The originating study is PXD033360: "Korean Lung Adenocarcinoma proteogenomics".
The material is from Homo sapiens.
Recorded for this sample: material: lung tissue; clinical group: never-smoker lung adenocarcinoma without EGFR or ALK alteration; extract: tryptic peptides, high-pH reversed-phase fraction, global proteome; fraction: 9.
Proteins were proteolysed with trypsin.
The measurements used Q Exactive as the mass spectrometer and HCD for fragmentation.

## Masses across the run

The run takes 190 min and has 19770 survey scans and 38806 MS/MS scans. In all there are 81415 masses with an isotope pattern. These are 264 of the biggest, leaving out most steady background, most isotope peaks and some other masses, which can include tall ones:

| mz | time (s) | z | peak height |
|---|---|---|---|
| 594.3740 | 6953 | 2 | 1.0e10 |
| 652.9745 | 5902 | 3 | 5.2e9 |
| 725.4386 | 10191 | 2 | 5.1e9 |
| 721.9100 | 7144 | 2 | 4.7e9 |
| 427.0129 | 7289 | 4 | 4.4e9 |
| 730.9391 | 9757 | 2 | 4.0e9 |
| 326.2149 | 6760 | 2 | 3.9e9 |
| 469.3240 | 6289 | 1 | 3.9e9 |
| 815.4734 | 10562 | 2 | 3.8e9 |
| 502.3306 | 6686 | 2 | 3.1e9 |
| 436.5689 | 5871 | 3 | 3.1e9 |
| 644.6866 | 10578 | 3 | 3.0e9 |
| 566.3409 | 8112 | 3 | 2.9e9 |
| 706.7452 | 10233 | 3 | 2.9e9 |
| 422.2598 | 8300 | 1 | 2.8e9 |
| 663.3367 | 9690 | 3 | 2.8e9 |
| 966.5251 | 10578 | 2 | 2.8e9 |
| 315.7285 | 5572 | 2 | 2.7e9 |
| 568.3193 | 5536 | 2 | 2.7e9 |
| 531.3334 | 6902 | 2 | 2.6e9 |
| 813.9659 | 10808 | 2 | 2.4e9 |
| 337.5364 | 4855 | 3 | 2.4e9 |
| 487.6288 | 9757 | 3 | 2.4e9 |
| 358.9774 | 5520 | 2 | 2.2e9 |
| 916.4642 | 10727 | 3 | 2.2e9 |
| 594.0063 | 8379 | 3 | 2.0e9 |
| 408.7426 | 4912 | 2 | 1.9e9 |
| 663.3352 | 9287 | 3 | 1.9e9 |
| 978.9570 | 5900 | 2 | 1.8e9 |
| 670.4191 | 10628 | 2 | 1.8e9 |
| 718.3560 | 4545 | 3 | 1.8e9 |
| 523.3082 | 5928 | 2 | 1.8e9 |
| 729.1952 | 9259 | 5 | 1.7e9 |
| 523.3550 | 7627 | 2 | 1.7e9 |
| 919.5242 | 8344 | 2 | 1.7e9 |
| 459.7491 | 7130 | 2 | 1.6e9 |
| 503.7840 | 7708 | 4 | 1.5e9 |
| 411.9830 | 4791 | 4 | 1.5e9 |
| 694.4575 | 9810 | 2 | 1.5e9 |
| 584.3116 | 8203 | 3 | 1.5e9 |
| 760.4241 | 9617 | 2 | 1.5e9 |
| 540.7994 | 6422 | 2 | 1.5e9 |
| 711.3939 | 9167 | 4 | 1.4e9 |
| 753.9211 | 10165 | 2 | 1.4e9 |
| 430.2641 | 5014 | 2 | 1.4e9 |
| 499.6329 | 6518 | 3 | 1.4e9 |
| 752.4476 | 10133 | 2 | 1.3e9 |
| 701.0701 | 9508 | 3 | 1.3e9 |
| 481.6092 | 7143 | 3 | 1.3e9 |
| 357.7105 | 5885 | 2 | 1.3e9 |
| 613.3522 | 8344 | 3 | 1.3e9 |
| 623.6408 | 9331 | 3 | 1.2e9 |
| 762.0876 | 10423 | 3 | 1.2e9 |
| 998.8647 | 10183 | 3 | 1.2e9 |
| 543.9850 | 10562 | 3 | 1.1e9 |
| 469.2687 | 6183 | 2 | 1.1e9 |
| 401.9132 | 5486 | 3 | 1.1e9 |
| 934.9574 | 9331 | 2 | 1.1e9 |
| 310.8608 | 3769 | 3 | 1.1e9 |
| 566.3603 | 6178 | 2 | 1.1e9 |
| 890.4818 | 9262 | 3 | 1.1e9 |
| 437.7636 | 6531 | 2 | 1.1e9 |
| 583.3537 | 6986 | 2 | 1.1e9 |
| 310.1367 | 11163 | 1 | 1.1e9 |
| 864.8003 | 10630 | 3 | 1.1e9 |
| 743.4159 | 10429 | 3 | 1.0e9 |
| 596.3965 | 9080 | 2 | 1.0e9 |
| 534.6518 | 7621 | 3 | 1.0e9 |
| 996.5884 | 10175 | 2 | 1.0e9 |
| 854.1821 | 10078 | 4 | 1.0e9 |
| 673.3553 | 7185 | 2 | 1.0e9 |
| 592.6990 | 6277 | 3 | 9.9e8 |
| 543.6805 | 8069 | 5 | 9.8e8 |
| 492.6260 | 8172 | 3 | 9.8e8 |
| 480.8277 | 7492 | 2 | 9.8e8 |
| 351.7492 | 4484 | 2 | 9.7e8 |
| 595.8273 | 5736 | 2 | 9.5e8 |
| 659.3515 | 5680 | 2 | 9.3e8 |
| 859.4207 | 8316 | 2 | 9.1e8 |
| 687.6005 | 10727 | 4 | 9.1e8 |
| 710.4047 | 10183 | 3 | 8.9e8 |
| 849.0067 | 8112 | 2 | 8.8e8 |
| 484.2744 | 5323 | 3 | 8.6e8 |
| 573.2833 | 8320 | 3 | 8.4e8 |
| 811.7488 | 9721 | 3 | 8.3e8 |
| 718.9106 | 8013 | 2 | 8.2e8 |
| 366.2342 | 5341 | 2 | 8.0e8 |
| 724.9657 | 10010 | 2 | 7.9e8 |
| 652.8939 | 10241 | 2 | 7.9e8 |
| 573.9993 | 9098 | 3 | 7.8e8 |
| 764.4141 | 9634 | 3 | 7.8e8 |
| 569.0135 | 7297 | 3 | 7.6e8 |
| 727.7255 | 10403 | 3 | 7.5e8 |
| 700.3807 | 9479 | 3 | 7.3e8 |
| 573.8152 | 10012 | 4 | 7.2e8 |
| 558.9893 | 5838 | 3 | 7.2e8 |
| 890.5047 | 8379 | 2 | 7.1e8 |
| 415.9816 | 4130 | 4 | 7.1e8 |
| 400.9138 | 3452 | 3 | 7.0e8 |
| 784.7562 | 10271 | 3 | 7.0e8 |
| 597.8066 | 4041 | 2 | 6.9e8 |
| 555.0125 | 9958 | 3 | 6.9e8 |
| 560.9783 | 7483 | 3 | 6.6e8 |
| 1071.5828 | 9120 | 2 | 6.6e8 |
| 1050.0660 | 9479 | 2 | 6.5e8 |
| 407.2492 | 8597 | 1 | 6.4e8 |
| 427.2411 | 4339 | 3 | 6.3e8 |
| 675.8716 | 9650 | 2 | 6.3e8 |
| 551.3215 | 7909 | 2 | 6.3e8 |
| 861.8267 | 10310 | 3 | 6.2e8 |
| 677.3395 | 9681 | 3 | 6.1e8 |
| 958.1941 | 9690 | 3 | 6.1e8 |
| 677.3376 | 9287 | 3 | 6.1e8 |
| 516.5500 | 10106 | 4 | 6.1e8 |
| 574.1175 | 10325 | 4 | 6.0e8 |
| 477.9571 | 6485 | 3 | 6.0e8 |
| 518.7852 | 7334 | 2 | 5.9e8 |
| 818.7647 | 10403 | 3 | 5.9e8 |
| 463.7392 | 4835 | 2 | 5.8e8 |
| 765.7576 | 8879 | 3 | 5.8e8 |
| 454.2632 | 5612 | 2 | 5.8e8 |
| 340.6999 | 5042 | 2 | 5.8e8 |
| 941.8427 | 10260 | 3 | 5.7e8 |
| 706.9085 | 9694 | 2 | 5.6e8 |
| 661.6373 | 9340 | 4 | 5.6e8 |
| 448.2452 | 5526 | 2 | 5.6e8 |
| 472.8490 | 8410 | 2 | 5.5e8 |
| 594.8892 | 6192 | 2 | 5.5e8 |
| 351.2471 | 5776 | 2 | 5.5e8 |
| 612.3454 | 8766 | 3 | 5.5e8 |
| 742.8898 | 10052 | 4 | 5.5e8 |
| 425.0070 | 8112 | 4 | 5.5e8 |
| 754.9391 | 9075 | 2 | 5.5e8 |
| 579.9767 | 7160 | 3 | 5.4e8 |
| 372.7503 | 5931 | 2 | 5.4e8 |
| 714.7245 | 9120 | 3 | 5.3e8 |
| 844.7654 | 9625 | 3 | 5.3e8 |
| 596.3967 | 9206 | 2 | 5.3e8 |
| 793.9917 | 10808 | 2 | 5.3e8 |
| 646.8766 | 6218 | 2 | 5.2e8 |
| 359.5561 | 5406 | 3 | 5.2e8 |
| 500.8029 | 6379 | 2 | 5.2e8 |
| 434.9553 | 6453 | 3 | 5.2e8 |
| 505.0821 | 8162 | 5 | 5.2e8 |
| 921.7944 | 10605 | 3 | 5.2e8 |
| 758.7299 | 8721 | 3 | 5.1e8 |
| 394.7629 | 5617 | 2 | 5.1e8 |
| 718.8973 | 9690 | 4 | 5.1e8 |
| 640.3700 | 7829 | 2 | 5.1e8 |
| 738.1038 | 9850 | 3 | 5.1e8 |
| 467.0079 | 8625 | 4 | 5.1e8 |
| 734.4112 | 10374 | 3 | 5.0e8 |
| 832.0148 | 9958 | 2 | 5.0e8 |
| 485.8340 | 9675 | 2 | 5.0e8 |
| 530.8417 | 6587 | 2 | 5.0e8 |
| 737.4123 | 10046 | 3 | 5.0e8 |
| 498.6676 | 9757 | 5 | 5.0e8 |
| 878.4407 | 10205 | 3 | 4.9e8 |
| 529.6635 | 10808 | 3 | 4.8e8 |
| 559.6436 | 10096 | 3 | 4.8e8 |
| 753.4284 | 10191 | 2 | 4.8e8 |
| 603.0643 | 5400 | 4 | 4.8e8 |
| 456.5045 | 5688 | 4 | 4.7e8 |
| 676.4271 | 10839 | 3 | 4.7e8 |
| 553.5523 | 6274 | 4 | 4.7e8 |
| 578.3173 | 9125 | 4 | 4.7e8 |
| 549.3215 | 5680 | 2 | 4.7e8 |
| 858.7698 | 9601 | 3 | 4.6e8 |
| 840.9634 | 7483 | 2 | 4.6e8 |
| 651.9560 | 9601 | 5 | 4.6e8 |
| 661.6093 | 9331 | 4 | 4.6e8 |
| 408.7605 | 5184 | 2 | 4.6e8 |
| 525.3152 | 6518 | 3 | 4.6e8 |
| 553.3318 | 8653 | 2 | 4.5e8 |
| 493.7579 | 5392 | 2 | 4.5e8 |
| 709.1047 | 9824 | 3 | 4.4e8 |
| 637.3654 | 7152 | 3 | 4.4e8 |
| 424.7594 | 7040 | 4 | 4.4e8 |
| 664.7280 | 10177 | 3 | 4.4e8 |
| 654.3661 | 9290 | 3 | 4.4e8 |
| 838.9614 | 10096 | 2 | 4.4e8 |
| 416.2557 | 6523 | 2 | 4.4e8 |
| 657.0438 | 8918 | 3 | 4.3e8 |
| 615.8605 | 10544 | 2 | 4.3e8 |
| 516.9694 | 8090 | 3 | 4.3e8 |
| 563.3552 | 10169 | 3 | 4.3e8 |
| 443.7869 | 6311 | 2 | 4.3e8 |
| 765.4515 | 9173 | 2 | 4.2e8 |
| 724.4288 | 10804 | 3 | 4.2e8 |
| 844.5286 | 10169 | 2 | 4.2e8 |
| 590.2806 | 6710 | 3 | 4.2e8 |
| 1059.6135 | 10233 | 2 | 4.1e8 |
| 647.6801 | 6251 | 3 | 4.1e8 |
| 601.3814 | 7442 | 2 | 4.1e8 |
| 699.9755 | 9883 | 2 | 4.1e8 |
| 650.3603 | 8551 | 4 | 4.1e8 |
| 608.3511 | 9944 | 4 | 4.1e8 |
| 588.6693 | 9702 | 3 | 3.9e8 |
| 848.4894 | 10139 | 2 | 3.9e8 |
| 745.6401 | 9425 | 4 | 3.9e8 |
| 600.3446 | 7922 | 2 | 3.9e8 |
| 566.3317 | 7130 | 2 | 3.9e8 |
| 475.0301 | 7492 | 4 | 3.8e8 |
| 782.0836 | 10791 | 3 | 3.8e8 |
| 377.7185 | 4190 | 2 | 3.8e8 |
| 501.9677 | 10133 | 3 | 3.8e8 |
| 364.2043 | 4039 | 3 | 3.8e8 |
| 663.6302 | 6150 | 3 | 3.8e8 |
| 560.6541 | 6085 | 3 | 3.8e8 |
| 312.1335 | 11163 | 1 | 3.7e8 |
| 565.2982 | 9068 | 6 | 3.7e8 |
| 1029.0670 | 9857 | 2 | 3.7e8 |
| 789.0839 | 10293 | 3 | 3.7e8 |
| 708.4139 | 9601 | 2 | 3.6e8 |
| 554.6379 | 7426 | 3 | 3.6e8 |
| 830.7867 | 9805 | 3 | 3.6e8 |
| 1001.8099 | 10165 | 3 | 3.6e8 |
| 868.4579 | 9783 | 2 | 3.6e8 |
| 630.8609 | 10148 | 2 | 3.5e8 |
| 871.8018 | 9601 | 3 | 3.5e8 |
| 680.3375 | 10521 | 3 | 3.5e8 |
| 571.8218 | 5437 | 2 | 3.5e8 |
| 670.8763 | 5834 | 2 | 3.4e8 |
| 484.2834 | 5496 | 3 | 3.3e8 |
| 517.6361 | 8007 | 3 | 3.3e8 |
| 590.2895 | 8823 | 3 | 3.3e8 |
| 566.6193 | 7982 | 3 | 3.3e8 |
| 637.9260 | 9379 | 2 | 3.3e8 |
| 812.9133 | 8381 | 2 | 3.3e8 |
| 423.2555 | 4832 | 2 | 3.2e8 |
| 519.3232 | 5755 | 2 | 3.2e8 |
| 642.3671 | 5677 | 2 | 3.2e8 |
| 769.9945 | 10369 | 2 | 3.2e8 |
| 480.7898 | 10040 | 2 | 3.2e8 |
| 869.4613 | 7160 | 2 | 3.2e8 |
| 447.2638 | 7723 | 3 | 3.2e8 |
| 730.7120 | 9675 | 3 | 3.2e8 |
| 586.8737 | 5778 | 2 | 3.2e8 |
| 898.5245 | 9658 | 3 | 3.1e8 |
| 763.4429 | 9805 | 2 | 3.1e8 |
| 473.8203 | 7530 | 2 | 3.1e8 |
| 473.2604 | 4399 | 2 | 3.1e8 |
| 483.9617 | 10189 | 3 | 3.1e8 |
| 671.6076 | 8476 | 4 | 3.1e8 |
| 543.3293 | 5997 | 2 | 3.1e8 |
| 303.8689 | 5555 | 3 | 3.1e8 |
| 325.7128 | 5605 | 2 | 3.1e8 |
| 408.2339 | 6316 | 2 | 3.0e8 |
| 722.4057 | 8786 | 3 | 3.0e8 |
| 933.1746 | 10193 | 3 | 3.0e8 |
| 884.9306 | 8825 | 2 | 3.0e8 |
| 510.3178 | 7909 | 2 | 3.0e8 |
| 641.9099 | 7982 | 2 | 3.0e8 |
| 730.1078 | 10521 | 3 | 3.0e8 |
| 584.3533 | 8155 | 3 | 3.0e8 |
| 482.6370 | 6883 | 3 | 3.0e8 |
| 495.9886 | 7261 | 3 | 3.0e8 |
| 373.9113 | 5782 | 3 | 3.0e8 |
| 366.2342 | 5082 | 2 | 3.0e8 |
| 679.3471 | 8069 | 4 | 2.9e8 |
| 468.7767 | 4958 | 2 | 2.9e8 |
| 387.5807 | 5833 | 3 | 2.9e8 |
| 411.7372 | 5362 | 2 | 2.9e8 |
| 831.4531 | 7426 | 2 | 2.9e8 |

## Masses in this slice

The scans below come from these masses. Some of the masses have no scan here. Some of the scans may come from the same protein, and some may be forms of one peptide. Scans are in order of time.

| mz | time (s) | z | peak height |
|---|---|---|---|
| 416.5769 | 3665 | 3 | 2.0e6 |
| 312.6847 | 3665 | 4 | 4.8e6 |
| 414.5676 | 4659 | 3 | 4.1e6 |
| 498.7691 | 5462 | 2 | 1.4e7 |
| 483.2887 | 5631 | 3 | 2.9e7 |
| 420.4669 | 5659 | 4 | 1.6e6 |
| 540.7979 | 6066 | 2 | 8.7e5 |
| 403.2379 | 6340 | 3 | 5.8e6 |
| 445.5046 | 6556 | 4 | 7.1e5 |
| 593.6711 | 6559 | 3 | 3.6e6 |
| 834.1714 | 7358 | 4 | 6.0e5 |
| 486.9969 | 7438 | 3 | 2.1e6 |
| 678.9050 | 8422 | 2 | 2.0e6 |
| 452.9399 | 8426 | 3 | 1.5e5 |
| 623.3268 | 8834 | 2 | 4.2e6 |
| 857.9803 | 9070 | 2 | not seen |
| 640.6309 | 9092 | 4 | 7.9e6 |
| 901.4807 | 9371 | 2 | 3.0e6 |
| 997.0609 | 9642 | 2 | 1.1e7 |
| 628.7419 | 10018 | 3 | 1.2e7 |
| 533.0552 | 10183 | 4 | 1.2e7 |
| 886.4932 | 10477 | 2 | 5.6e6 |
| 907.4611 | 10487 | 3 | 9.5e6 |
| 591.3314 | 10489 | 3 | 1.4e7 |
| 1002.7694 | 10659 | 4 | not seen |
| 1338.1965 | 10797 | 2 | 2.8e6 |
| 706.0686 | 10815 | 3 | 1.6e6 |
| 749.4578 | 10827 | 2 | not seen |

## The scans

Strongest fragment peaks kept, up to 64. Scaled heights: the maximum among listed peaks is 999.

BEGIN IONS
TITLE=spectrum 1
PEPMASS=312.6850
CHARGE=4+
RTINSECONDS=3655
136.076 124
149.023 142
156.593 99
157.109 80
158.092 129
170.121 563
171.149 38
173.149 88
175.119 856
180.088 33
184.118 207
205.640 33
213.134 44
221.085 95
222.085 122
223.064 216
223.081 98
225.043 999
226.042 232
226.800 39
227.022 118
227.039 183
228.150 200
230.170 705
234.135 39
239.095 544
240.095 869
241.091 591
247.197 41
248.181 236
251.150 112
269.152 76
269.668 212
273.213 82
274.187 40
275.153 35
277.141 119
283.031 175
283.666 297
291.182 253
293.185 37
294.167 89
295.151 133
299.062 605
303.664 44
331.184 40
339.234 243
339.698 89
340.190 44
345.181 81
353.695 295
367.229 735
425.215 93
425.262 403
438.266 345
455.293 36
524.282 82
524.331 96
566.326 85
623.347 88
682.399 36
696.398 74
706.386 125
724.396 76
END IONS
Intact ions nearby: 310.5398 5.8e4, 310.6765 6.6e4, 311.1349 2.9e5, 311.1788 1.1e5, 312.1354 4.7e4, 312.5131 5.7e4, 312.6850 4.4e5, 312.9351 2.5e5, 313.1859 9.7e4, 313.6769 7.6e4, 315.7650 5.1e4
Peptide call: (+229.16)-HAQGTVLHR
Reliability: confident
Source protein: Coronin-7 (CORO7, P57737)
Ion assignments: 175.119 y1, 156.593 y2++, 425.262 y3, 213.134 y3++, 524.331 y4, 682.399 y6, 367.229 b1, 184.118 b1++, 438.266 b2, 566.326 b3, 283.666 b3++, 623.347 b4, 724.396 b5, 157.109 y1-H2O, 158.092 y1-NH3, 294.167 y2-H2O, 295.151 y2-NH3, 275.153 b3-NH3++, 303.664 b4-NH3++, 706.386 b5-H2O, 353.695 b5-H2O++, 339.234 a1, 696.398 a5, 230.170 intact tag

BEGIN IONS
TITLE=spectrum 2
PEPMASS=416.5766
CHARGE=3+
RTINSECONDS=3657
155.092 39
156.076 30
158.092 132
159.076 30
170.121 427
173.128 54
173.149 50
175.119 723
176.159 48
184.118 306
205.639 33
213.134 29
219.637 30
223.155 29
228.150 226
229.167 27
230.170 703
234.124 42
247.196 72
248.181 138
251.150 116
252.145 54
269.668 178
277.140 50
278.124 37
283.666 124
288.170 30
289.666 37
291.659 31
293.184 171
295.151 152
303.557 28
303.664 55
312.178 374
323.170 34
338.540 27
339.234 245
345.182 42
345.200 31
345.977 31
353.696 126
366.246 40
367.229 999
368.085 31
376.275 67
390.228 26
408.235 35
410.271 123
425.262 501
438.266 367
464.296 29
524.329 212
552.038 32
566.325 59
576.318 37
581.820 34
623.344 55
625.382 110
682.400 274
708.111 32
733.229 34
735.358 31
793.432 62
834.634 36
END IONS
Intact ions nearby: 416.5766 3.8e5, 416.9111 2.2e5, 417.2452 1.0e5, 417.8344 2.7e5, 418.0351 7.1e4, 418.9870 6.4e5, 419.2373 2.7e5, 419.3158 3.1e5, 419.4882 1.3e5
Same neutral mass as scan 1, in a different charge state and at about the same time. Shared peaks include that scan's b3, b3++, b4, y1, y3, y3++, y4 and y6.
Peptide call: (+229.16)-HAQGTVLHR
Reliability: confident
Source protein: Coronin-7 (CORO7, P57737)
Ion assignments: 175.119 y1, 312.178 y2, 425.262 y3, 213.134 y3++, 524.329 y4, 625.382 y5, 682.400 y6, 367.229 b1, 184.118 b1++, 438.266 b2, 219.637 b2++, 566.325 b3, 283.666 b3++, 623.344 b4, 158.092 y1-NH3, 295.151 y2-NH3, 408.235 y3-NH3, 793.432 y7-NH3, 303.664 b4-NH3++, 353.696 b5-H2O++, 339.234 a1, 410.271 a2, 159.076 GT internal, 223.155 LH-CO internal, 251.150 LH internal, 230.170 intact tag

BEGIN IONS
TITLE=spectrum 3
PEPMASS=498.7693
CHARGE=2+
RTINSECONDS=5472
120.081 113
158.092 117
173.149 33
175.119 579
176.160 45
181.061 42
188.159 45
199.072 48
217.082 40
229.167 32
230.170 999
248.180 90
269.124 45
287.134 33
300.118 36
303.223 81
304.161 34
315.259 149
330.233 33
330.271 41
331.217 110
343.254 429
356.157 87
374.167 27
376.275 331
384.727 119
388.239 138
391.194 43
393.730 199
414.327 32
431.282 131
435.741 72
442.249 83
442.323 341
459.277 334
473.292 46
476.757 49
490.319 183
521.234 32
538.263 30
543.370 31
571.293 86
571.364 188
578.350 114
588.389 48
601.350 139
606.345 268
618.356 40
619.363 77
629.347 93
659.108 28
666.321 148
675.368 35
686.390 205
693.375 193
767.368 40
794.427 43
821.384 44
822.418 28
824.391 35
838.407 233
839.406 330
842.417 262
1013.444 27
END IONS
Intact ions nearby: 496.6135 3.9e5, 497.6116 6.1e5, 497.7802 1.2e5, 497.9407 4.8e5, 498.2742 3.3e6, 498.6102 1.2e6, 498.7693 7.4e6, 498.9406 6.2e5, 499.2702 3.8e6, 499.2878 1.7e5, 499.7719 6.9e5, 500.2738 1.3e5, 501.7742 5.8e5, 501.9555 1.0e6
Peptide call: (+229.16)-TGAFSER
Reliability: confident
Source protein: Ras-related protein Rab-43 (RAB43, Q86YS6)
Ion assignments: 175.119 y1, 304.161 y2, 391.194 y3, 538.263 y4, 666.321 y6, 331.217 b1, 388.239 b2, 459.277 b3, 606.345 b4, 693.375 b5, 822.418 b6, 158.092 y1-NH3, 287.134 y2-NH3, 374.167 y3-NH3, 521.234 y4-NH3, 675.368 b5-H2O, 303.223 a1, 431.282 a3, 578.350 a4, 794.427 a6, 120.081 immonium F, 230.170 intact tag

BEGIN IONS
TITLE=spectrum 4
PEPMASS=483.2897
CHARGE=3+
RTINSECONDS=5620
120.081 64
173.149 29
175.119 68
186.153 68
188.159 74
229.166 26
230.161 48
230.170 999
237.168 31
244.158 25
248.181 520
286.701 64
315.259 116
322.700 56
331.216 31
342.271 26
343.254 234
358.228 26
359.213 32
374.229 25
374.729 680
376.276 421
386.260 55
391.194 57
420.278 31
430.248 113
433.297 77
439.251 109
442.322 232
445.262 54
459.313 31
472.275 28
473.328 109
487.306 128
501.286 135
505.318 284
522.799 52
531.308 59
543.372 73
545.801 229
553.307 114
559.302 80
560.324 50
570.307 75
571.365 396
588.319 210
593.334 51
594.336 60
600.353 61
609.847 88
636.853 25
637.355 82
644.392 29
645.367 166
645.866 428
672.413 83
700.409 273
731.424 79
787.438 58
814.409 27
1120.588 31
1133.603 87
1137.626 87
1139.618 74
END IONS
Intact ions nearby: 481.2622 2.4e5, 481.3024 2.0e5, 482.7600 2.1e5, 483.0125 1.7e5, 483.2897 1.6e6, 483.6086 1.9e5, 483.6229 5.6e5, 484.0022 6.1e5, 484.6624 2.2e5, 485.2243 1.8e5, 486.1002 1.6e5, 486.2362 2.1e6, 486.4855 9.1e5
Peptide call: (+229.16)-LVEESREK(+229.16)
Reliability: confident
Source protein: Ras suppressor protein 1 (RSU1, Q15404)
Ion assignments: 376.276 y1, 505.318 y2, 331.216 y3++, 374.729 y4++, 439.251 y5++, 553.307 y7++, 343.254 b1, 442.322 b2, 571.365 b3, 700.409 b4, 787.438 b5, 472.275 b6++, 487.306 y2-H2O, 244.158 y2-H2O++, 644.392 y3-NH3, 322.700 y3-NH3++, 731.424 y4-NH3, 430.248 y5-H2O++, 315.259 a1, 543.372 a3, 672.413 a4, 230.170 intact tag

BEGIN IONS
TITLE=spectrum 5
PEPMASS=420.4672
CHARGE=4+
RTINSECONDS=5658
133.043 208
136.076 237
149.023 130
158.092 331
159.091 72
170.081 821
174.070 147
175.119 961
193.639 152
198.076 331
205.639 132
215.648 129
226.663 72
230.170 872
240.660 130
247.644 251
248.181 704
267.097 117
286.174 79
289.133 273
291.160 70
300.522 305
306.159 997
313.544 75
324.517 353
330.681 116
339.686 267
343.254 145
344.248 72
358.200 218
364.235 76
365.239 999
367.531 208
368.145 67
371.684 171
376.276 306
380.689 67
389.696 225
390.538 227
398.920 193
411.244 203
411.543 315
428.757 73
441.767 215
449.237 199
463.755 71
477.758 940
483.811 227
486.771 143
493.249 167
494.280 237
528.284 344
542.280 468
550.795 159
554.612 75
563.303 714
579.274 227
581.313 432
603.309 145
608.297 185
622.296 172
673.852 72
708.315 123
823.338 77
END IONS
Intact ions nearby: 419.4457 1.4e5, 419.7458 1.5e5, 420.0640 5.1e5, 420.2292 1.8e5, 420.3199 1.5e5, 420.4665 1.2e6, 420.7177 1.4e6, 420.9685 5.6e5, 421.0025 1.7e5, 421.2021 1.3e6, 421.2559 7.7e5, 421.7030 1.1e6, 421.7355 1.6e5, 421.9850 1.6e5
Peptide call: (+229.16)-RQWRDEC(+57.02)LMR
Reliability: confident
Source protein: Lambda-crystallin homolog (CRYL1, Q9Y2S2)
Ion assignments: 175.119 y1, 306.159 y2, 579.274 y4, 708.315 y5, 823.338 y6, 193.639 b1++, 428.757 b4++, 286.174 b4+++, 324.517 b5+++, 550.795 b6++, 367.531 b6+++, 158.092 y1-NH3, 289.133 y2-NH3, 477.758 b5-NH3++, 542.280 b6-NH3++, 622.296 b7-NH3++, 133.043 immonium C(cam), 159.091 immonium W, 230.170 intact tag

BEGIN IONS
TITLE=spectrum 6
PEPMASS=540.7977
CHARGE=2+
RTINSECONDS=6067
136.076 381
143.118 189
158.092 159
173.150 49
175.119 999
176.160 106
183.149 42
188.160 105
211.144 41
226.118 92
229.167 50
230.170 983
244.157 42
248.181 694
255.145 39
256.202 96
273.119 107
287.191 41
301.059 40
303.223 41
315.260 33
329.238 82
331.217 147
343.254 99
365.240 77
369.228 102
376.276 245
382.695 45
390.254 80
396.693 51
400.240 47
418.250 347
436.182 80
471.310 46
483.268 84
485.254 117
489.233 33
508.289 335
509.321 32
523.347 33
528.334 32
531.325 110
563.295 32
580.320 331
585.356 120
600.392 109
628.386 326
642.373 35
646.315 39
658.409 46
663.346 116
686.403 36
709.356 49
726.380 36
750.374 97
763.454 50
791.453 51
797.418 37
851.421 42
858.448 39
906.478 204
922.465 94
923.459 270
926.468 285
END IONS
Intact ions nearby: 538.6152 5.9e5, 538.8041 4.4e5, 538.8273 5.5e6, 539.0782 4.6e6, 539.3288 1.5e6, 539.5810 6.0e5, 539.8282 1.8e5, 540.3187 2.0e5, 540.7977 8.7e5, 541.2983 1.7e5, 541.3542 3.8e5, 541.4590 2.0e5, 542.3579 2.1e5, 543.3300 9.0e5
Peptide call: (+229.16)-TSPLYDR
Reliability: fairly confident
Source protein: Pyruvate dehydrogenase phosphatase regulatory subunit, mitochondrial (PDPR, Q8NCN5)
Ion assignments: 175.119 y1, 663.346 y5, 750.374 y6, 331.217 b1, 418.250 b2, 628.386 b4, 791.453 b5, 906.478 b6, 158.092 y1-NH3, 273.119 y2-NH3, 436.182 y3-NH3, 646.315 y5-NH3, 400.240 b2-H2O, 303.223 a1, 390.254 a2, 600.392 a4, 763.454 a5, 489.233 PLYD internal, 136.076 immonium Y, 230.170 intact tag

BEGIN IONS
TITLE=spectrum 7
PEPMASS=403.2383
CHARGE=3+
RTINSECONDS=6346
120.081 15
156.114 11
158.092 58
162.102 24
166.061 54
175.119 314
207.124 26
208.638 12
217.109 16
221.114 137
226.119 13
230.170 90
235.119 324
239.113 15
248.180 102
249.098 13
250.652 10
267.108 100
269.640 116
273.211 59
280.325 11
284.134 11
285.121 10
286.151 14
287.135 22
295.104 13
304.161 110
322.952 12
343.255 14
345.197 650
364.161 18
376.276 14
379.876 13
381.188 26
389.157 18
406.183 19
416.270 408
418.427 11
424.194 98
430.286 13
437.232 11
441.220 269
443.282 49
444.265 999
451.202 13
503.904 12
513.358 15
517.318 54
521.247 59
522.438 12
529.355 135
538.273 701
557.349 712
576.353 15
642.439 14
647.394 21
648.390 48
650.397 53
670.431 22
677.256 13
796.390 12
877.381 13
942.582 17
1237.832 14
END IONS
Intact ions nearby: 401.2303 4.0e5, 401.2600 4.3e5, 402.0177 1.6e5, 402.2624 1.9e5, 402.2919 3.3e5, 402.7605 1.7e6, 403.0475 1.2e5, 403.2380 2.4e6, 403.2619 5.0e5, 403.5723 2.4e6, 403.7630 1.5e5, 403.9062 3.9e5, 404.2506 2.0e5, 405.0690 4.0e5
Peptide call: (+229.16)-DVLIPHER
Reliability: confident
Source protein: Macrophage-stimulating protein receptor (MST1R, Q04912)
Ion assignments: 175.119 y1, 304.161 y2, 441.220 y3, 221.114 y3++, 538.273 y4, 269.640 y4++, 345.197 b1, 444.265 b2, 557.349 b3, 670.431 b4, 158.092 y1-NH3, 286.151 y2-H2O, 287.135 y2-NH3, 424.194 y3-NH3, 521.247 y4-NH3, 416.270 a2, 529.355 a3, 642.439 a4, 207.124 PH-CO internal, 235.119 PH internal, 239.113 HE-CO internal, 249.098 HE-H2O internal, 267.108 HE internal, 364.161 PHE internal, 230.170 intact tag

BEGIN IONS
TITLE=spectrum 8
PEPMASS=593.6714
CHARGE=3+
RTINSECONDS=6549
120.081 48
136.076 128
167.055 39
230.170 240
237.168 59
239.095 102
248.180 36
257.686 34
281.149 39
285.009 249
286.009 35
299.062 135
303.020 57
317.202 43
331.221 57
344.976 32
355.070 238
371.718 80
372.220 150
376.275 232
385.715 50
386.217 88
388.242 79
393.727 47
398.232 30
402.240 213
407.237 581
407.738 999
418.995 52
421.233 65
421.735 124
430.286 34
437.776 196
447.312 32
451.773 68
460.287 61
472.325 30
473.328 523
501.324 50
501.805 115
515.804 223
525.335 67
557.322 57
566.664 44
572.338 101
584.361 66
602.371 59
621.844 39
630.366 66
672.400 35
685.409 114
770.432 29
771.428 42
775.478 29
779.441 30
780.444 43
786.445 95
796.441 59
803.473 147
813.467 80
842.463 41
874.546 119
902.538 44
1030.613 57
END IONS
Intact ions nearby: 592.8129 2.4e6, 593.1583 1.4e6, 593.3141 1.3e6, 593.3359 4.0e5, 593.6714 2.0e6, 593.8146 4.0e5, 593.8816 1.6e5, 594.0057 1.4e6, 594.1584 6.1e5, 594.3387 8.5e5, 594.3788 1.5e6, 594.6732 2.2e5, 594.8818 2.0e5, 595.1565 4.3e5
Peptide call: (+229.16)-RGVFNVQM(+15.99)EPK(+229.16)
Reliability: confident
Source protein: Eukaryotic translation initiation factor 2 subunit 1 (EIF2S1, P05198)
Ion assignments: 376.275 y1, 473.328 y2, 237.168 y2++, 602.371 y3, 803.473 b5, 402.240 b5++, 902.538 b6, 451.773 b6++, 515.804 b7++, 584.361 y3-H2O, 685.409 y4-CH4SO, 813.467 y5-CH4SO, 525.335 b3-NH3, 672.400 b4-NH3, 786.445 b5-NH3, 393.727 b5-NH3++, 775.478 a5, 874.546 a6, 572.338 precursor-CH4SO+++, 120.081 immonium F, 230.170 intact tag

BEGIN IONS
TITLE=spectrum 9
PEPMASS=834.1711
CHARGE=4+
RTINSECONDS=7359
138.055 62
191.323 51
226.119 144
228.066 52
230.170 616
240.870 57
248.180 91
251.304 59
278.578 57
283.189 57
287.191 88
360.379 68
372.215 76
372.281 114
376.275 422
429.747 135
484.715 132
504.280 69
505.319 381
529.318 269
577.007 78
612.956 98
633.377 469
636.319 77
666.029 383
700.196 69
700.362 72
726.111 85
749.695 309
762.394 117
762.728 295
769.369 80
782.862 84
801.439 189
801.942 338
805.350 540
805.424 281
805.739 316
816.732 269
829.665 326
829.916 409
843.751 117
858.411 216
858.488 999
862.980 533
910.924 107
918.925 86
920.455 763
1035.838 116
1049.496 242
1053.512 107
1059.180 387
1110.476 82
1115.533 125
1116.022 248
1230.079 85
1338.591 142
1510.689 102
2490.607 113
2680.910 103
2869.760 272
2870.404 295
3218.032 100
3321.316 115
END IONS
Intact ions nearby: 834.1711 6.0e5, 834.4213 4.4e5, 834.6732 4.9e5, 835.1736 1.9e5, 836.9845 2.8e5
Peptide call: (+229.16)-GIEFEDESSDRDARPALETQPQQEK(+229.16)
Reliability: confident
Source protein: Soluble lamin-associated protein of 75 kDa (FAM169A, Q9Y6X4)
Ion assignments: 376.275 y1, 505.319 y2, 633.377 y3, 858.488 y5, 429.747 y5++, 862.980 y13++, 666.029 y15+++, 762.394 y18+++, 843.751 y20+++, 287.191 b1, 529.318 b3, 805.424 b5, 920.455 b6, 1049.496 b7, 1338.591 b10, 918.925 b14++, 612.956 b14+++, 749.695 b18+++, 858.411 b21+++, 372.215 y4-H2O++, 1115.533 b18-NH3++, 1230.079 b20-NH3++, 372.281 a2, 829.665 precursor-H2O++++, 829.916 precursor-NH3++++, 226.119 QP internal, 230.170 intact tag, 762.728 y18+++ M+1

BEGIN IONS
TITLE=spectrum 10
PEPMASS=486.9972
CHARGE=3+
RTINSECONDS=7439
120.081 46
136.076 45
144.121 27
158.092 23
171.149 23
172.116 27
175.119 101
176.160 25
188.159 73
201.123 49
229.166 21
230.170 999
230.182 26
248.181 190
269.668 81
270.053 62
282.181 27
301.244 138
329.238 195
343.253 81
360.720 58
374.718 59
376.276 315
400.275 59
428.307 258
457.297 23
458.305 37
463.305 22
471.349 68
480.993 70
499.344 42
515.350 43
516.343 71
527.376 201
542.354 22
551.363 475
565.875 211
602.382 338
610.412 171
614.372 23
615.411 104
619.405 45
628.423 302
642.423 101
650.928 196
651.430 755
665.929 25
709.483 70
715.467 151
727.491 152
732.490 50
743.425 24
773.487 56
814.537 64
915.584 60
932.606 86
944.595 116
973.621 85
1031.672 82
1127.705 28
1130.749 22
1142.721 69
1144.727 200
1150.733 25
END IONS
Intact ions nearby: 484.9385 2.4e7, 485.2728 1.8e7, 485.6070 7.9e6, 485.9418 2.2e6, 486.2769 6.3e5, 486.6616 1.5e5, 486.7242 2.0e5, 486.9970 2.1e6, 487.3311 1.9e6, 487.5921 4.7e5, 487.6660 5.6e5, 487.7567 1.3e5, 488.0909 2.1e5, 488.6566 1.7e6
Peptide call: (+229.16)-VVVTVISRK(+229.16)
Reliability: confident
Source protein: Villin-like protein (VILL, O15195)
Ion assignments: 376.276 y1, 619.405 y3, 732.490 y4, 932.606 y6, 1031.672 y7, 516.343 y7++, 1130.749 y8, 565.875 y8++, 329.238 b1, 428.307 b2, 527.376 b3, 628.423 b4, 727.491 b5, 542.354 b8++, 515.350 y2-NH3, 602.382 y3-NH3, 715.467 y4-NH3, 814.537 y5-NH3, 915.584 y6-NH3, 610.412 b4-H2O, 709.483 b5-H2O, 301.244 a1, 480.993 precursor-H2O+++, 201.123 VT internal, 230.170 intact tag

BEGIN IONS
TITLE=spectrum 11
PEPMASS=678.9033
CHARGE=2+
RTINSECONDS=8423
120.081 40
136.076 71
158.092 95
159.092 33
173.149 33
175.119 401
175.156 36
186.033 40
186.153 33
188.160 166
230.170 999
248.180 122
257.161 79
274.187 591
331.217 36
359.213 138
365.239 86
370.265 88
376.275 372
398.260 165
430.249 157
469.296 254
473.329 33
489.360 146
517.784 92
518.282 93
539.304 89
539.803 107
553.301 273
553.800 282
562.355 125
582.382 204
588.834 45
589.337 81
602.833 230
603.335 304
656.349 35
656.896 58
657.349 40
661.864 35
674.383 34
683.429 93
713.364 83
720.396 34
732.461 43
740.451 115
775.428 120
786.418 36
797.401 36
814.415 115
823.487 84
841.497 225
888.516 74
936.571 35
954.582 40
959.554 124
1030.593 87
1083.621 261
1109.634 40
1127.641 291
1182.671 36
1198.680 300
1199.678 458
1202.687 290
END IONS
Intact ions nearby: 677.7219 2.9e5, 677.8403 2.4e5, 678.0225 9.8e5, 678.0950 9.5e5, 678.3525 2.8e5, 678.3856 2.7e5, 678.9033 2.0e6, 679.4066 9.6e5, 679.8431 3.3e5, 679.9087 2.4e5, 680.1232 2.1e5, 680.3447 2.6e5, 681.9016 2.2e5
Peptide call: (+229.16)-PAALTGTLEVR
Reliability: confident
Source protein: Serine/threonine-protein kinase N2 (PKN2, Q16513)
Ion assignments: 175.119 y1, 274.187 y2, 674.383 y6, 775.428 y7, 888.516 y8, 959.554 y9, 1030.593 y10, 398.260 b2, 469.296 b3, 582.382 b4, 683.429 b5, 740.451 b6, 841.497 b7, 954.582 b8, 1083.621 b9, 158.092 y1-NH3, 257.161 y2-NH3, 657.349 y6-NH3, 823.487 b7-H2O, 936.571 b8-H2O, 370.265 a2, 230.170 intact tag

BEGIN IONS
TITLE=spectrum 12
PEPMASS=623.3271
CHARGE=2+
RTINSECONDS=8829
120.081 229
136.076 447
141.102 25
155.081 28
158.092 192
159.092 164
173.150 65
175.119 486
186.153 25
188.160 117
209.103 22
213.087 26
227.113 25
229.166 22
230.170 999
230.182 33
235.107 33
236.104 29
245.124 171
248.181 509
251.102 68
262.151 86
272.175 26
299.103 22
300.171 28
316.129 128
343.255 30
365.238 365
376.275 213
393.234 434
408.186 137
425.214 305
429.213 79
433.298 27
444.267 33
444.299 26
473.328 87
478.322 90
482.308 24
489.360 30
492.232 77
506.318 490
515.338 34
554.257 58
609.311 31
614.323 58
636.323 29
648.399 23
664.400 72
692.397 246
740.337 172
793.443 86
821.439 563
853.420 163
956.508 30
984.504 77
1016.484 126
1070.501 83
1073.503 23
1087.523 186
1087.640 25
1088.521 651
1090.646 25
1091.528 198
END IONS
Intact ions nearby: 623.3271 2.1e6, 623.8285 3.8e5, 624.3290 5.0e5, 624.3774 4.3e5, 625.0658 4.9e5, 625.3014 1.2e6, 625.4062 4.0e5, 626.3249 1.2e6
Peptide call: (+229.16)-YIWEYSR
Reliability: confident
Source protein: Bifunctional glutamate/proline--tRNA ligase (EPRS1, P07814)
Ion assignments: 175.119 y1, 262.151 y2, 425.214 y3, 554.257 y4, 740.337 y5, 853.420 y6, 393.234 b1, 506.318 b2, 692.397 b3, 821.439 b4, 984.504 b5, 158.092 y1-NH3, 245.124 y2-NH3, 408.186 y3-NH3, 365.238 a1, 478.322 a2, 664.400 a3, 793.443 a4, 956.508 a5, 614.323 precursor-H2O++, 251.102 YS internal, 272.175 IW-CO internal, 300.171 IW internal, 316.129 WE internal, 429.213 IWE internal, 136.076 immonium Y, 159.092 immonium W, 230.170 intact tag

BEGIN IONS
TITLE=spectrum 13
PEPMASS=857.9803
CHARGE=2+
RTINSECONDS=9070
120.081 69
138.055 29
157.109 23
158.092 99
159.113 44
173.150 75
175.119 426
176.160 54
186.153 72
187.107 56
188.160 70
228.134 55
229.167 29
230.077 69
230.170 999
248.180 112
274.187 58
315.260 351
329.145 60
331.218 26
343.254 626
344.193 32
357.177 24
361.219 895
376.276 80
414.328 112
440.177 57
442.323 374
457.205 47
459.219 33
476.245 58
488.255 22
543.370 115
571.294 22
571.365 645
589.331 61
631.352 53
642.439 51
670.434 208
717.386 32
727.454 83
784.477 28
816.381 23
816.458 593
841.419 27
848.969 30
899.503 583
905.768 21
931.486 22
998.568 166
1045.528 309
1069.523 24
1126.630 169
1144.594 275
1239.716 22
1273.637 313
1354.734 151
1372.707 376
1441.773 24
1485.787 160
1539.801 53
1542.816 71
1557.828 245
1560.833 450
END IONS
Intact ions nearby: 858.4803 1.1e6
Peptide call: (+229.16)-LVEVGGDVQLDSVR
Reliability: confident
Source protein: Galectin-7 (LGALS7, P47929)
Ion assignments: 175.119 y1, 274.187 y2, 361.219 y3, 476.245 y4, 589.331 y5, 717.386 y6, 816.458 y7, 931.486 y8, 1045.528 y10, 1144.594 y11, 1273.637 y12, 1372.707 y13, 343.254 b1, 442.323 b2, 571.365 b3, 670.434 b4, 727.454 b5, 784.477 b6, 899.503 b7, 998.568 b8, 1126.630 b9, 1239.716 b10, 1354.734 b11, 1441.773 b12, 157.109 y1-H2O, 158.092 y1-NH3, 344.193 y3-NH3, 459.219 y4-NH3, 315.260 a1, 414.328 a2, 543.370 a3, 642.439 a4, 848.969 precursor-H2O++, 159.113 SV-CO internal, 187.107 SV internal, 228.134 VQ internal, 230.077 GGD internal, 329.145 VGGD internal, 357.177 QLD internal, 230.170 intact tag

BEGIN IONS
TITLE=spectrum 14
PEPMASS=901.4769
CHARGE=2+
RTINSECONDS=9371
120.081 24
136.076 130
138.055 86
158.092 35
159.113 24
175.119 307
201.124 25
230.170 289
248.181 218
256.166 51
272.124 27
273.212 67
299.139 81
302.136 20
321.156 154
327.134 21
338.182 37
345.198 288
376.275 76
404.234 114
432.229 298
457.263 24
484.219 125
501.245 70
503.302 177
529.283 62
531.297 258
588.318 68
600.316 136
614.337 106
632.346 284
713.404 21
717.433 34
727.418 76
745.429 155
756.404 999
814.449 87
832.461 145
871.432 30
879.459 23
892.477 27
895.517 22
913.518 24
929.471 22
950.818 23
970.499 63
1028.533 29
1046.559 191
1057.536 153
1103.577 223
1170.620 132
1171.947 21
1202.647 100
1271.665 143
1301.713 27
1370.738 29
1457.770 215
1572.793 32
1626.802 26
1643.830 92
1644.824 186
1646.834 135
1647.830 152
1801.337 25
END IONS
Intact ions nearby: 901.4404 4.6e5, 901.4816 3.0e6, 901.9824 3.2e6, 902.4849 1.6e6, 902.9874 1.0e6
Peptide call: (+229.16)-DSVTISVDGVVYYR
Reliability: confident
Source protein: Stomatin (STOM, P27105)
Ion assignments: 175.119 y1, 338.182 y2, 501.245 y3, 600.316 y4, 756.404 y6, 871.432 y7, 970.499 y8, 1057.536 y9, 1170.620 y10, 1271.665 y11, 1370.738 y12, 1457.770 y13, 345.198 b1, 432.229 b2, 531.297 b3, 632.346 b4, 745.429 b5, 832.461 b6, 1046.559 b8, 1103.577 b9, 1202.647 b10, 1301.713 b11, 158.092 y1-NH3, 321.156 y2-NH3, 484.219 y3-NH3, 614.337 b4-H2O, 727.418 b5-H2O, 814.449 b6-H2O, 913.518 b7-H2O, 404.234 a2, 503.302 a3, 717.433 a5, 892.477 precursor-H2O++, 201.124 VT internal, 256.166 GVV internal, 272.124 VDG internal, 299.139 YY-CO internal, 302.136 SVD internal, 327.134 YY internal, 136.076 immonium Y, 230.170 intact tag

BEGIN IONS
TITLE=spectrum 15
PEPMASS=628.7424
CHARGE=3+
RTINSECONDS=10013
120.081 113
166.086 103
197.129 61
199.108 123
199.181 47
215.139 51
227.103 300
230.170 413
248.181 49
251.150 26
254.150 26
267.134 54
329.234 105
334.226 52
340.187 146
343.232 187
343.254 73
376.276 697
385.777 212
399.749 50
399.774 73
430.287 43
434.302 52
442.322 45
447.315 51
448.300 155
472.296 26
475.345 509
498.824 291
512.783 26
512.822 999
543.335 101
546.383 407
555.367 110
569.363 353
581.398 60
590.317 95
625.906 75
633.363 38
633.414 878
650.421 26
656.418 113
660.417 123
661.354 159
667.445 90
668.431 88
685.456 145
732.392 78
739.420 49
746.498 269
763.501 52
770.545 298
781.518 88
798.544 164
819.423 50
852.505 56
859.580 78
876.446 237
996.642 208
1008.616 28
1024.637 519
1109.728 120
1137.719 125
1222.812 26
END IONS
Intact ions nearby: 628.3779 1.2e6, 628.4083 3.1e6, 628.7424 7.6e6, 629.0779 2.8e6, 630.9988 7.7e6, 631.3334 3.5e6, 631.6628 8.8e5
Peptide call: no confident match

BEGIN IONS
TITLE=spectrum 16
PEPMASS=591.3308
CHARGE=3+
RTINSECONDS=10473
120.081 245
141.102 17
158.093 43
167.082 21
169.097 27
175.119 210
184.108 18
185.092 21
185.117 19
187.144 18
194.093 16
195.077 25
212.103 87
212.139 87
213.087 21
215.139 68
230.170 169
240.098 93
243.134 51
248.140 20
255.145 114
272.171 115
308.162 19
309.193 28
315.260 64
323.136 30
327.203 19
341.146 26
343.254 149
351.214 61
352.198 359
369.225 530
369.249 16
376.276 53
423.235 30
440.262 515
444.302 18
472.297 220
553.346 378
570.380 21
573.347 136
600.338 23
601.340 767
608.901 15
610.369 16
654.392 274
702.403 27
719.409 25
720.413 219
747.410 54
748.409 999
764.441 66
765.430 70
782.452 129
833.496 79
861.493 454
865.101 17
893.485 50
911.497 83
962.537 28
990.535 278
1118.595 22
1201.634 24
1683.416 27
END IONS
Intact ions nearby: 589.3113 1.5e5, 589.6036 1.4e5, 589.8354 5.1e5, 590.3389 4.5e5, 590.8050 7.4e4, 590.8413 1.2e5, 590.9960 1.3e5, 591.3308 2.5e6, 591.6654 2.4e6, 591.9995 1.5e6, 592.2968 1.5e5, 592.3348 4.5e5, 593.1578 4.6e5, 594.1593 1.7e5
Peptide call: (+229.16)-IEEFLEQTLAPPR
Reliability: confident
Source protein: Chloride intracellular channel protein 2 (CLIC2, O15247)
Ion assignments: 175.119 y1, 272.171 y2, 369.225 y3, 185.117 y3++, 440.262 y4, 553.346 y5, 654.392 y6, 782.452 y7, 911.497 y8, 343.254 b1, 472.297 b2, 601.340 b3, 748.409 b4, 861.493 b5, 990.535 b6, 1118.595 b7, 158.093 y1-NH3, 255.145 y2-NH3, 351.214 y3-H2O, 352.198 y3-NH3, 423.235 y4-NH3, 764.441 y7-H2O, 765.430 y7-NH3, 893.485 y8-H2O, 1201.634 b8-H2O, 315.260 a1, 444.302 a2, 573.347 a3, 720.413 a4, 833.496 a5, 962.537 a6, 141.102 AP-CO internal, 169.097 AP internal, 187.144 TL-CO internal, 215.139 TL internal, 243.134 LE internal, 120.081 immonium F, 230.170 intact tag

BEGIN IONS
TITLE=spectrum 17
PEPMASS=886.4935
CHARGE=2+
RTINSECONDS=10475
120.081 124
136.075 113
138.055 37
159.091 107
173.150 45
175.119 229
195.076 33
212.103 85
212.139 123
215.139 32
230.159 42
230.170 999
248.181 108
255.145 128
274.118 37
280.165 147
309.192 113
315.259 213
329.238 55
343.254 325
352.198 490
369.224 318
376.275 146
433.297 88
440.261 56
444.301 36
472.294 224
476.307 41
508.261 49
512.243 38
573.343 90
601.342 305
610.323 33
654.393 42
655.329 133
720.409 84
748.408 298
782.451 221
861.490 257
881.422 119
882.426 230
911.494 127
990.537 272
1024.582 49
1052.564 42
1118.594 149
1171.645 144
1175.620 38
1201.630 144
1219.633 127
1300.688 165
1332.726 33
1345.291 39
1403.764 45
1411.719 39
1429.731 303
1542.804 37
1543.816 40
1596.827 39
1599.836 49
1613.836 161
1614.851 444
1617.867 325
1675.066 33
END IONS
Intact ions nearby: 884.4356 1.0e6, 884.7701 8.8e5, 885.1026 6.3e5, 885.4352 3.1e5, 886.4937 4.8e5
Same neutral mass as scan 16, in a different charge state and at about the same time. Recurring here: scan 16's b6, b7, y1, y3, y4, y6, y7 and y8.
Peptide call: (+229.16)-IEEFLEQTLAPPR
Reliability: confident
Source protein: Chloride intracellular channel protein 2 (CLIC2, O15247)
Ion assignments: 175.119 y1, 369.224 y3, 440.261 y4, 654.393 y6, 782.451 y7, 911.494 y8, 1024.582 y9, 1171.645 y10, 1300.688 y11, 1429.731 y12, 343.254 b1, 472.294 b2, 601.342 b3, 748.408 b4, 861.490 b5, 990.537 b6, 1118.594 b7, 1219.633 b8, 1332.726 b9, 1403.764 b10, 255.145 y2-NH3, 352.198 y3-NH3, 1411.719 y12-H2O, 1201.630 b8-H2O, 315.259 a1, 444.301 a2, 573.343 a3, 720.409 a4, 215.139 TL internal, 120.081 immonium F, 230.170 intact tag

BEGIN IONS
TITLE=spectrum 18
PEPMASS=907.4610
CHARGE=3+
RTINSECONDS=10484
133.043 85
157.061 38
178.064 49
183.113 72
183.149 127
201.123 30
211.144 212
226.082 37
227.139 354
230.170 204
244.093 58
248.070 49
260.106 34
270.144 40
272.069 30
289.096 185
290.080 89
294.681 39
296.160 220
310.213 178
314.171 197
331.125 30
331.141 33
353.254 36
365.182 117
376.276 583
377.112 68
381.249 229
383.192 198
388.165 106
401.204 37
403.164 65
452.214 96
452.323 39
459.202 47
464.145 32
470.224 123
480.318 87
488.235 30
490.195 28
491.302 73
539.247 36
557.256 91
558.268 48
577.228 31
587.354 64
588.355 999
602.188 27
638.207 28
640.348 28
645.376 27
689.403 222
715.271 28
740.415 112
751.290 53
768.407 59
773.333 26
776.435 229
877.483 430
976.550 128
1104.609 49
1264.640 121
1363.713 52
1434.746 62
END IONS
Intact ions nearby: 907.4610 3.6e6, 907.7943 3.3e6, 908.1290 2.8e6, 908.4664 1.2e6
Peptide call: (+42.01)-AISSSSC(+57.02)ELPLVAVC(+57.02)QVTSTPDK(+229.16)
Reliability: confident
Source protein: Deaminated glutathione amidase (NIT1, Q86X76)
Ion assignments: 376.276 y1, 491.302 y2, 588.355 y3, 294.681 y3++, 689.403 y4, 776.435 y5, 877.483 y6, 976.550 y7, 1104.609 y8, 1264.640 y9, 1363.713 y10, 1434.746 y11, 227.139 b2, 314.171 b3, 401.204 b4, 488.235 b5, 296.160 b3-H2O, 383.192 b4-H2O, 470.224 b5-H2O, 557.256 b6-H2O, 183.113 IS-H2O internal, 183.149 LP-CO internal, 201.123 IS internal, 211.144 LP internal, 248.070 SC(+57.02) internal, 260.106 VC(+57.02) internal, 272.069 C(+57.02)E-H2O internal, 289.096 C(+57.02)Q internal, 290.080 C(+57.02)E internal, 310.213 PLV internal, 331.141 AVC(+57.02) internal, 377.112 SC(+57.02)E internal, 381.249 PLVA internal, 388.165 VC(+57.02)Q internal, 403.164 C(+57.02)EL internal, 459.202 AVC(+57.02)Q internal, 464.145 SSC(+57.02)E internal, 480.318 PLVAV internal, 490.195 SC(+57.02)EL internal, 640.348 PLVAVC(+57.02) internal, 133.043 immonium C(cam), 230.170 intact tag

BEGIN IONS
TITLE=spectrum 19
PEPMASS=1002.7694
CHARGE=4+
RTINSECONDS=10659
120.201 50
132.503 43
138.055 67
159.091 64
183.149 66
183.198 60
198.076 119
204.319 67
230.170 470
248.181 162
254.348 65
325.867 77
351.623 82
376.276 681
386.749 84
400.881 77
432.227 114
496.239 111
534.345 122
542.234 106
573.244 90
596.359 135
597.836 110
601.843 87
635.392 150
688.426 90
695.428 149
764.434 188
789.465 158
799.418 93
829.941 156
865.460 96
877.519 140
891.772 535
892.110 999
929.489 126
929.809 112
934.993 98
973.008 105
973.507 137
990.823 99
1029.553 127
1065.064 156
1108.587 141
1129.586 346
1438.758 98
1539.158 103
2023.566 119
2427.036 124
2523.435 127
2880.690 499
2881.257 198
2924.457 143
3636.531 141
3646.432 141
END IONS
Peptide call: (+229.16)-SDLSELREVSLAEAQSLAEHYDILC(+57.02)AIETSAK(+229.16) selected as M+1
Reliability: fairly confident
Source protein: Ras-related protein Rab-43 (RAB43, Q86YS6)
Ion assignments: 376.276 y1, 534.345 y3, 635.392 y4, 764.434 y5, 877.519 y6, 1108.587 y8, 432.227 b2, 829.941 b13++, 865.460 b14++, 929.489 b15++, 973.008 b16++, 1029.553 b17++, 1065.064 b18++, 1129.586 b19++, 891.772 b22+++, 230.170 intact tag, 892.110 b22+++ M+1, 973.507 b16++ M+1

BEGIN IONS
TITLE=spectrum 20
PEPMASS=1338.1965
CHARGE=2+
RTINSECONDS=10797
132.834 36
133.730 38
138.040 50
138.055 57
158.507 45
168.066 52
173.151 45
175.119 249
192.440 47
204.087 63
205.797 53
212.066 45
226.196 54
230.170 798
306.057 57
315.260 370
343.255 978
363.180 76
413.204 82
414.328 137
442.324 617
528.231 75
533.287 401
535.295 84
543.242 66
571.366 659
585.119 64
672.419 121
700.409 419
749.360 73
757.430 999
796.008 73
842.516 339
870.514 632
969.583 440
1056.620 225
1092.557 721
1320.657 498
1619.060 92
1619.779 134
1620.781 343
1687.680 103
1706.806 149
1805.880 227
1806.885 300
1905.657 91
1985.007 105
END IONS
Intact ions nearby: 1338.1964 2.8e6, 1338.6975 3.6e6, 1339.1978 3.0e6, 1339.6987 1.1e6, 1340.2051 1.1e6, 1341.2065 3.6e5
Peptide call: (+229.16)-LVEEGIVSPSDLDLVMSEGLGMR
Reliability: confident
Source protein: Lambda-crystallin homolog (CRYL1, Q9Y2S2)
Ion assignments: 175.119 y1, 363.180 y3, 533.287 y5, 749.360 y7, 1092.557 y10, 1320.657 y12, 1619.779 y15, 1706.806 y16, 1805.880 y17, 343.255 b1, 442.324 b2, 571.366 b3, 700.409 b4, 757.430 b5, 870.514 b6, 969.583 b7, 1056.620 b8, 315.260 a1, 414.328 a2, 842.516 a6, 413.204 PSDL internal, 528.231 PSDLD internal, 230.170 intact tag, 1806.885 y17 M+1

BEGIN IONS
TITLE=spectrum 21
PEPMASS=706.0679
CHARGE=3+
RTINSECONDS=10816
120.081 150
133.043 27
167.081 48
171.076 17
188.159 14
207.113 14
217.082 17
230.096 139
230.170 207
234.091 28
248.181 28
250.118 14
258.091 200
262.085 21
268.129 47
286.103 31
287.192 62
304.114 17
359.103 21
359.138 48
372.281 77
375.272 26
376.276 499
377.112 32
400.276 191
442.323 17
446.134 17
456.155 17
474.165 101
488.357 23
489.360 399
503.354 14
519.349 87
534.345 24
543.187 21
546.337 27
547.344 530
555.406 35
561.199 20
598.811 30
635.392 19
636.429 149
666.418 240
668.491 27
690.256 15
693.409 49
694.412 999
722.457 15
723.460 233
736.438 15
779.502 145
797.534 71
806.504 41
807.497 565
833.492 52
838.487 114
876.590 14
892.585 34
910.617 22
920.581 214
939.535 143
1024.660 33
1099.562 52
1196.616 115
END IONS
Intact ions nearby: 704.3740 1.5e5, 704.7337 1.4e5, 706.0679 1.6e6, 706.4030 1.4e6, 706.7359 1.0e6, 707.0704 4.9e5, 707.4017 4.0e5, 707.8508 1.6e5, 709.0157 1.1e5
Peptide call: (+229.16)-GLFFILPC(+57.02)TDSFIK(+229.16)
Reliability: confident
Source protein: Stomatin (STOM, P27105)
Ion assignments: 376.276 y1, 489.360 y2, 636.429 y3, 723.460 y4, 838.487 y5, 939.535 y6, 1099.562 y7, 1196.616 y8, 598.811 y8++, 287.192 b1, 400.276 b2, 547.344 b3, 694.412 b4, 807.497 b5, 920.581 b6, 372.281 a2, 519.349 a3, 666.418 a4, 779.502 a5, 892.585 a6, 217.082 TD internal, 230.096 PC(+57.02)-CO internal, 234.091 C(+57.02)T-CO internal, 258.091 PC(+57.02) internal, 262.085 C(+57.02)T internal, 286.103 TDS-H2O internal, 304.114 TDS internal, 359.103 C(+57.02)TD-H2O internal, 359.138 PC(+57.02)T internal, 377.112 C(+57.02)TD internal, 474.165 PC(+57.02)TD internal, 561.199 PC(+57.02)TDS internal, 120.081 immonium F, 133.043 immonium C(cam), 230.170 intact tag

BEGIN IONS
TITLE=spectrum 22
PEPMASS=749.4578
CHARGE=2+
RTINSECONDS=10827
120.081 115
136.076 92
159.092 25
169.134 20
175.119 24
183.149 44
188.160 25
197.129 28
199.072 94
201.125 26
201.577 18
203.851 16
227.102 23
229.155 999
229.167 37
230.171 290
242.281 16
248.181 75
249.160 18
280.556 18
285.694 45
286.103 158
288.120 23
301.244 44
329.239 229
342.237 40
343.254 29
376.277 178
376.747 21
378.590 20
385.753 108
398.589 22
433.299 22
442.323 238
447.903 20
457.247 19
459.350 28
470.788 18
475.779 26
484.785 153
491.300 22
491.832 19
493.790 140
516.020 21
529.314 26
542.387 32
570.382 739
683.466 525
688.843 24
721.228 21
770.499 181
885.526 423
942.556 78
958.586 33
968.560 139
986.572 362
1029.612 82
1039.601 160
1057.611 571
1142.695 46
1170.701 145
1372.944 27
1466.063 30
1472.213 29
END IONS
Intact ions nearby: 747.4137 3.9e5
Peptide call: (+229.16)-VLQLSDTAIVPI
Reliability: confident
Source protein: Coronin-7 (CORO7, P57737)
Ion assignments: 229.155 y2, 329.239 b1, 442.323 b2, 570.382 b3, 683.466 b4, 770.499 b5, 885.526 b6, 986.572 b7, 1057.611 b8, 1170.701 b9, 968.560 b7-H2O, 1039.601 b8-H2O, 301.244 a1, 542.387 a3, 1029.612 a8, 1142.695 a9, 169.134 VP-CO internal, 197.129 VP internal, 201.125 LS internal, 288.120 DTA internal, 230.171 intact tag

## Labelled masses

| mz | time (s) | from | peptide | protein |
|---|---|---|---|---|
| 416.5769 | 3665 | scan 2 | (+229.16)-HAQGTVLHR | CORO7 |
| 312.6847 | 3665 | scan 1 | (+229.16)-HAQGTVLHR | CORO7 |
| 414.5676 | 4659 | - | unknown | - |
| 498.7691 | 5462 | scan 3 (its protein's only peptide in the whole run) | (+229.16)-TGAFSER | RAB43 (rests on one peptide) |
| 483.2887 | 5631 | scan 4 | (+229.16)-LVEESREK(+229.16) | RSU1 |
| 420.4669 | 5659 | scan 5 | (+229.16)-RQWRDEC(+57.02)LMR | CRYL1 |
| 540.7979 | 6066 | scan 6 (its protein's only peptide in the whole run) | (+229.16)-TSPLYDR | PDPR (rests on one peptide) |
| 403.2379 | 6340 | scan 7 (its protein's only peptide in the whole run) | (+229.16)-DVLIPHER | MST1R (rests on one peptide) |
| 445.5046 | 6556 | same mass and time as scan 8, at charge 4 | (+229.16)-RGVFNVQM(+15.99)EPK(+229.16) | EIF2S1 |
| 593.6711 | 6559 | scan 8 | (+229.16)-RGVFNVQM(+15.99)EPK(+229.16) | EIF2S1 |
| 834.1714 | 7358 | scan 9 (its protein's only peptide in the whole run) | (+229.16)-GIEFEDESSDRDARPALETQPQQEK(+229.16) | FAM169A (rests on one peptide) |
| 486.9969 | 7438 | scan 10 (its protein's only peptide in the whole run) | (+229.16)-VVVTVISRK(+229.16) | VILL (rests on one peptide) |
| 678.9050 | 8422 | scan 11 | (+229.16)-PAALTGTLEVR | PKN2 |
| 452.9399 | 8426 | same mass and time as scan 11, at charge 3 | (+229.16)-PAALTGTLEVR | PKN2 |
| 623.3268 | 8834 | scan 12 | (+229.16)-YIWEYSR | EPRS1 |
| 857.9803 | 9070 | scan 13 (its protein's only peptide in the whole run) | (+229.16)-LVEVGGDVQLDSVR | LGALS7 (rests on one peptide) |
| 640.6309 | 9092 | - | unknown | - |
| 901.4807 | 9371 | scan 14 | (+229.16)-DSVTISVDGVVYYR | STOM |
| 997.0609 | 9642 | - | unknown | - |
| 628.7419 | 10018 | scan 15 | unknown | - |
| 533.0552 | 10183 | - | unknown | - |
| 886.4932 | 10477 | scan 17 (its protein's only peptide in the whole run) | (+229.16)-IEEFLEQTLAPPR | CLIC2 (rests on one peptide) |
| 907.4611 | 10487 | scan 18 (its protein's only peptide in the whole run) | (+42.01)-AISSSSC(+57.02)ELPLVAVC(+57.02)QVTSTPDK(+229.16) | NIT1 (rests on one peptide) |
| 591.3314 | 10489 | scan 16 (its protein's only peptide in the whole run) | (+229.16)-IEEFLEQTLAPPR | CLIC2 (rests on one peptide) |
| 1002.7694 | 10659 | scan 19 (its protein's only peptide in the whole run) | (+229.16)-SDLSELREVSLAEAQSLAEHYDILC(+57.02)AIETSAK(+229.16) selected as M+1 | RAB43 (rests on one peptide) |
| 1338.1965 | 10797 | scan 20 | (+229.16)-LVEEGIVSPSDLDLVMSEGLGMR | CRYL1 |
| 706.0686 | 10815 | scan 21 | (+229.16)-GLFFILPC(+57.02)TDSFIK(+229.16) | STOM |
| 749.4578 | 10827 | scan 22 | (+229.16)-VLQLSDTAIVPI | CORO7 |

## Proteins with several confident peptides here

- Scans 1, 2 and 22: 2 peptides of Coronin-7 (CORO7, P57737). These scans cover residues 330-341 and 475-483 of its 925 residues.
- Scans 3 and 19: 2 peptides of Ras-related protein Rab-43 (RAB43, Q86YS6). These scans cover residues 40-46 and 133-164 of its 212 residues.
- Scans 5 and 20: 2 peptides of Lambda-crystallin homolog (CRYL1, Q9Y2S2). These scans cover residues 209-231 and 299-308 of its 319 residues.
- Scans 14 and 21: 2 peptides of Stomatin (STOM, P27105). These scans cover residues 80-93 and 112-125 of its 288 residues.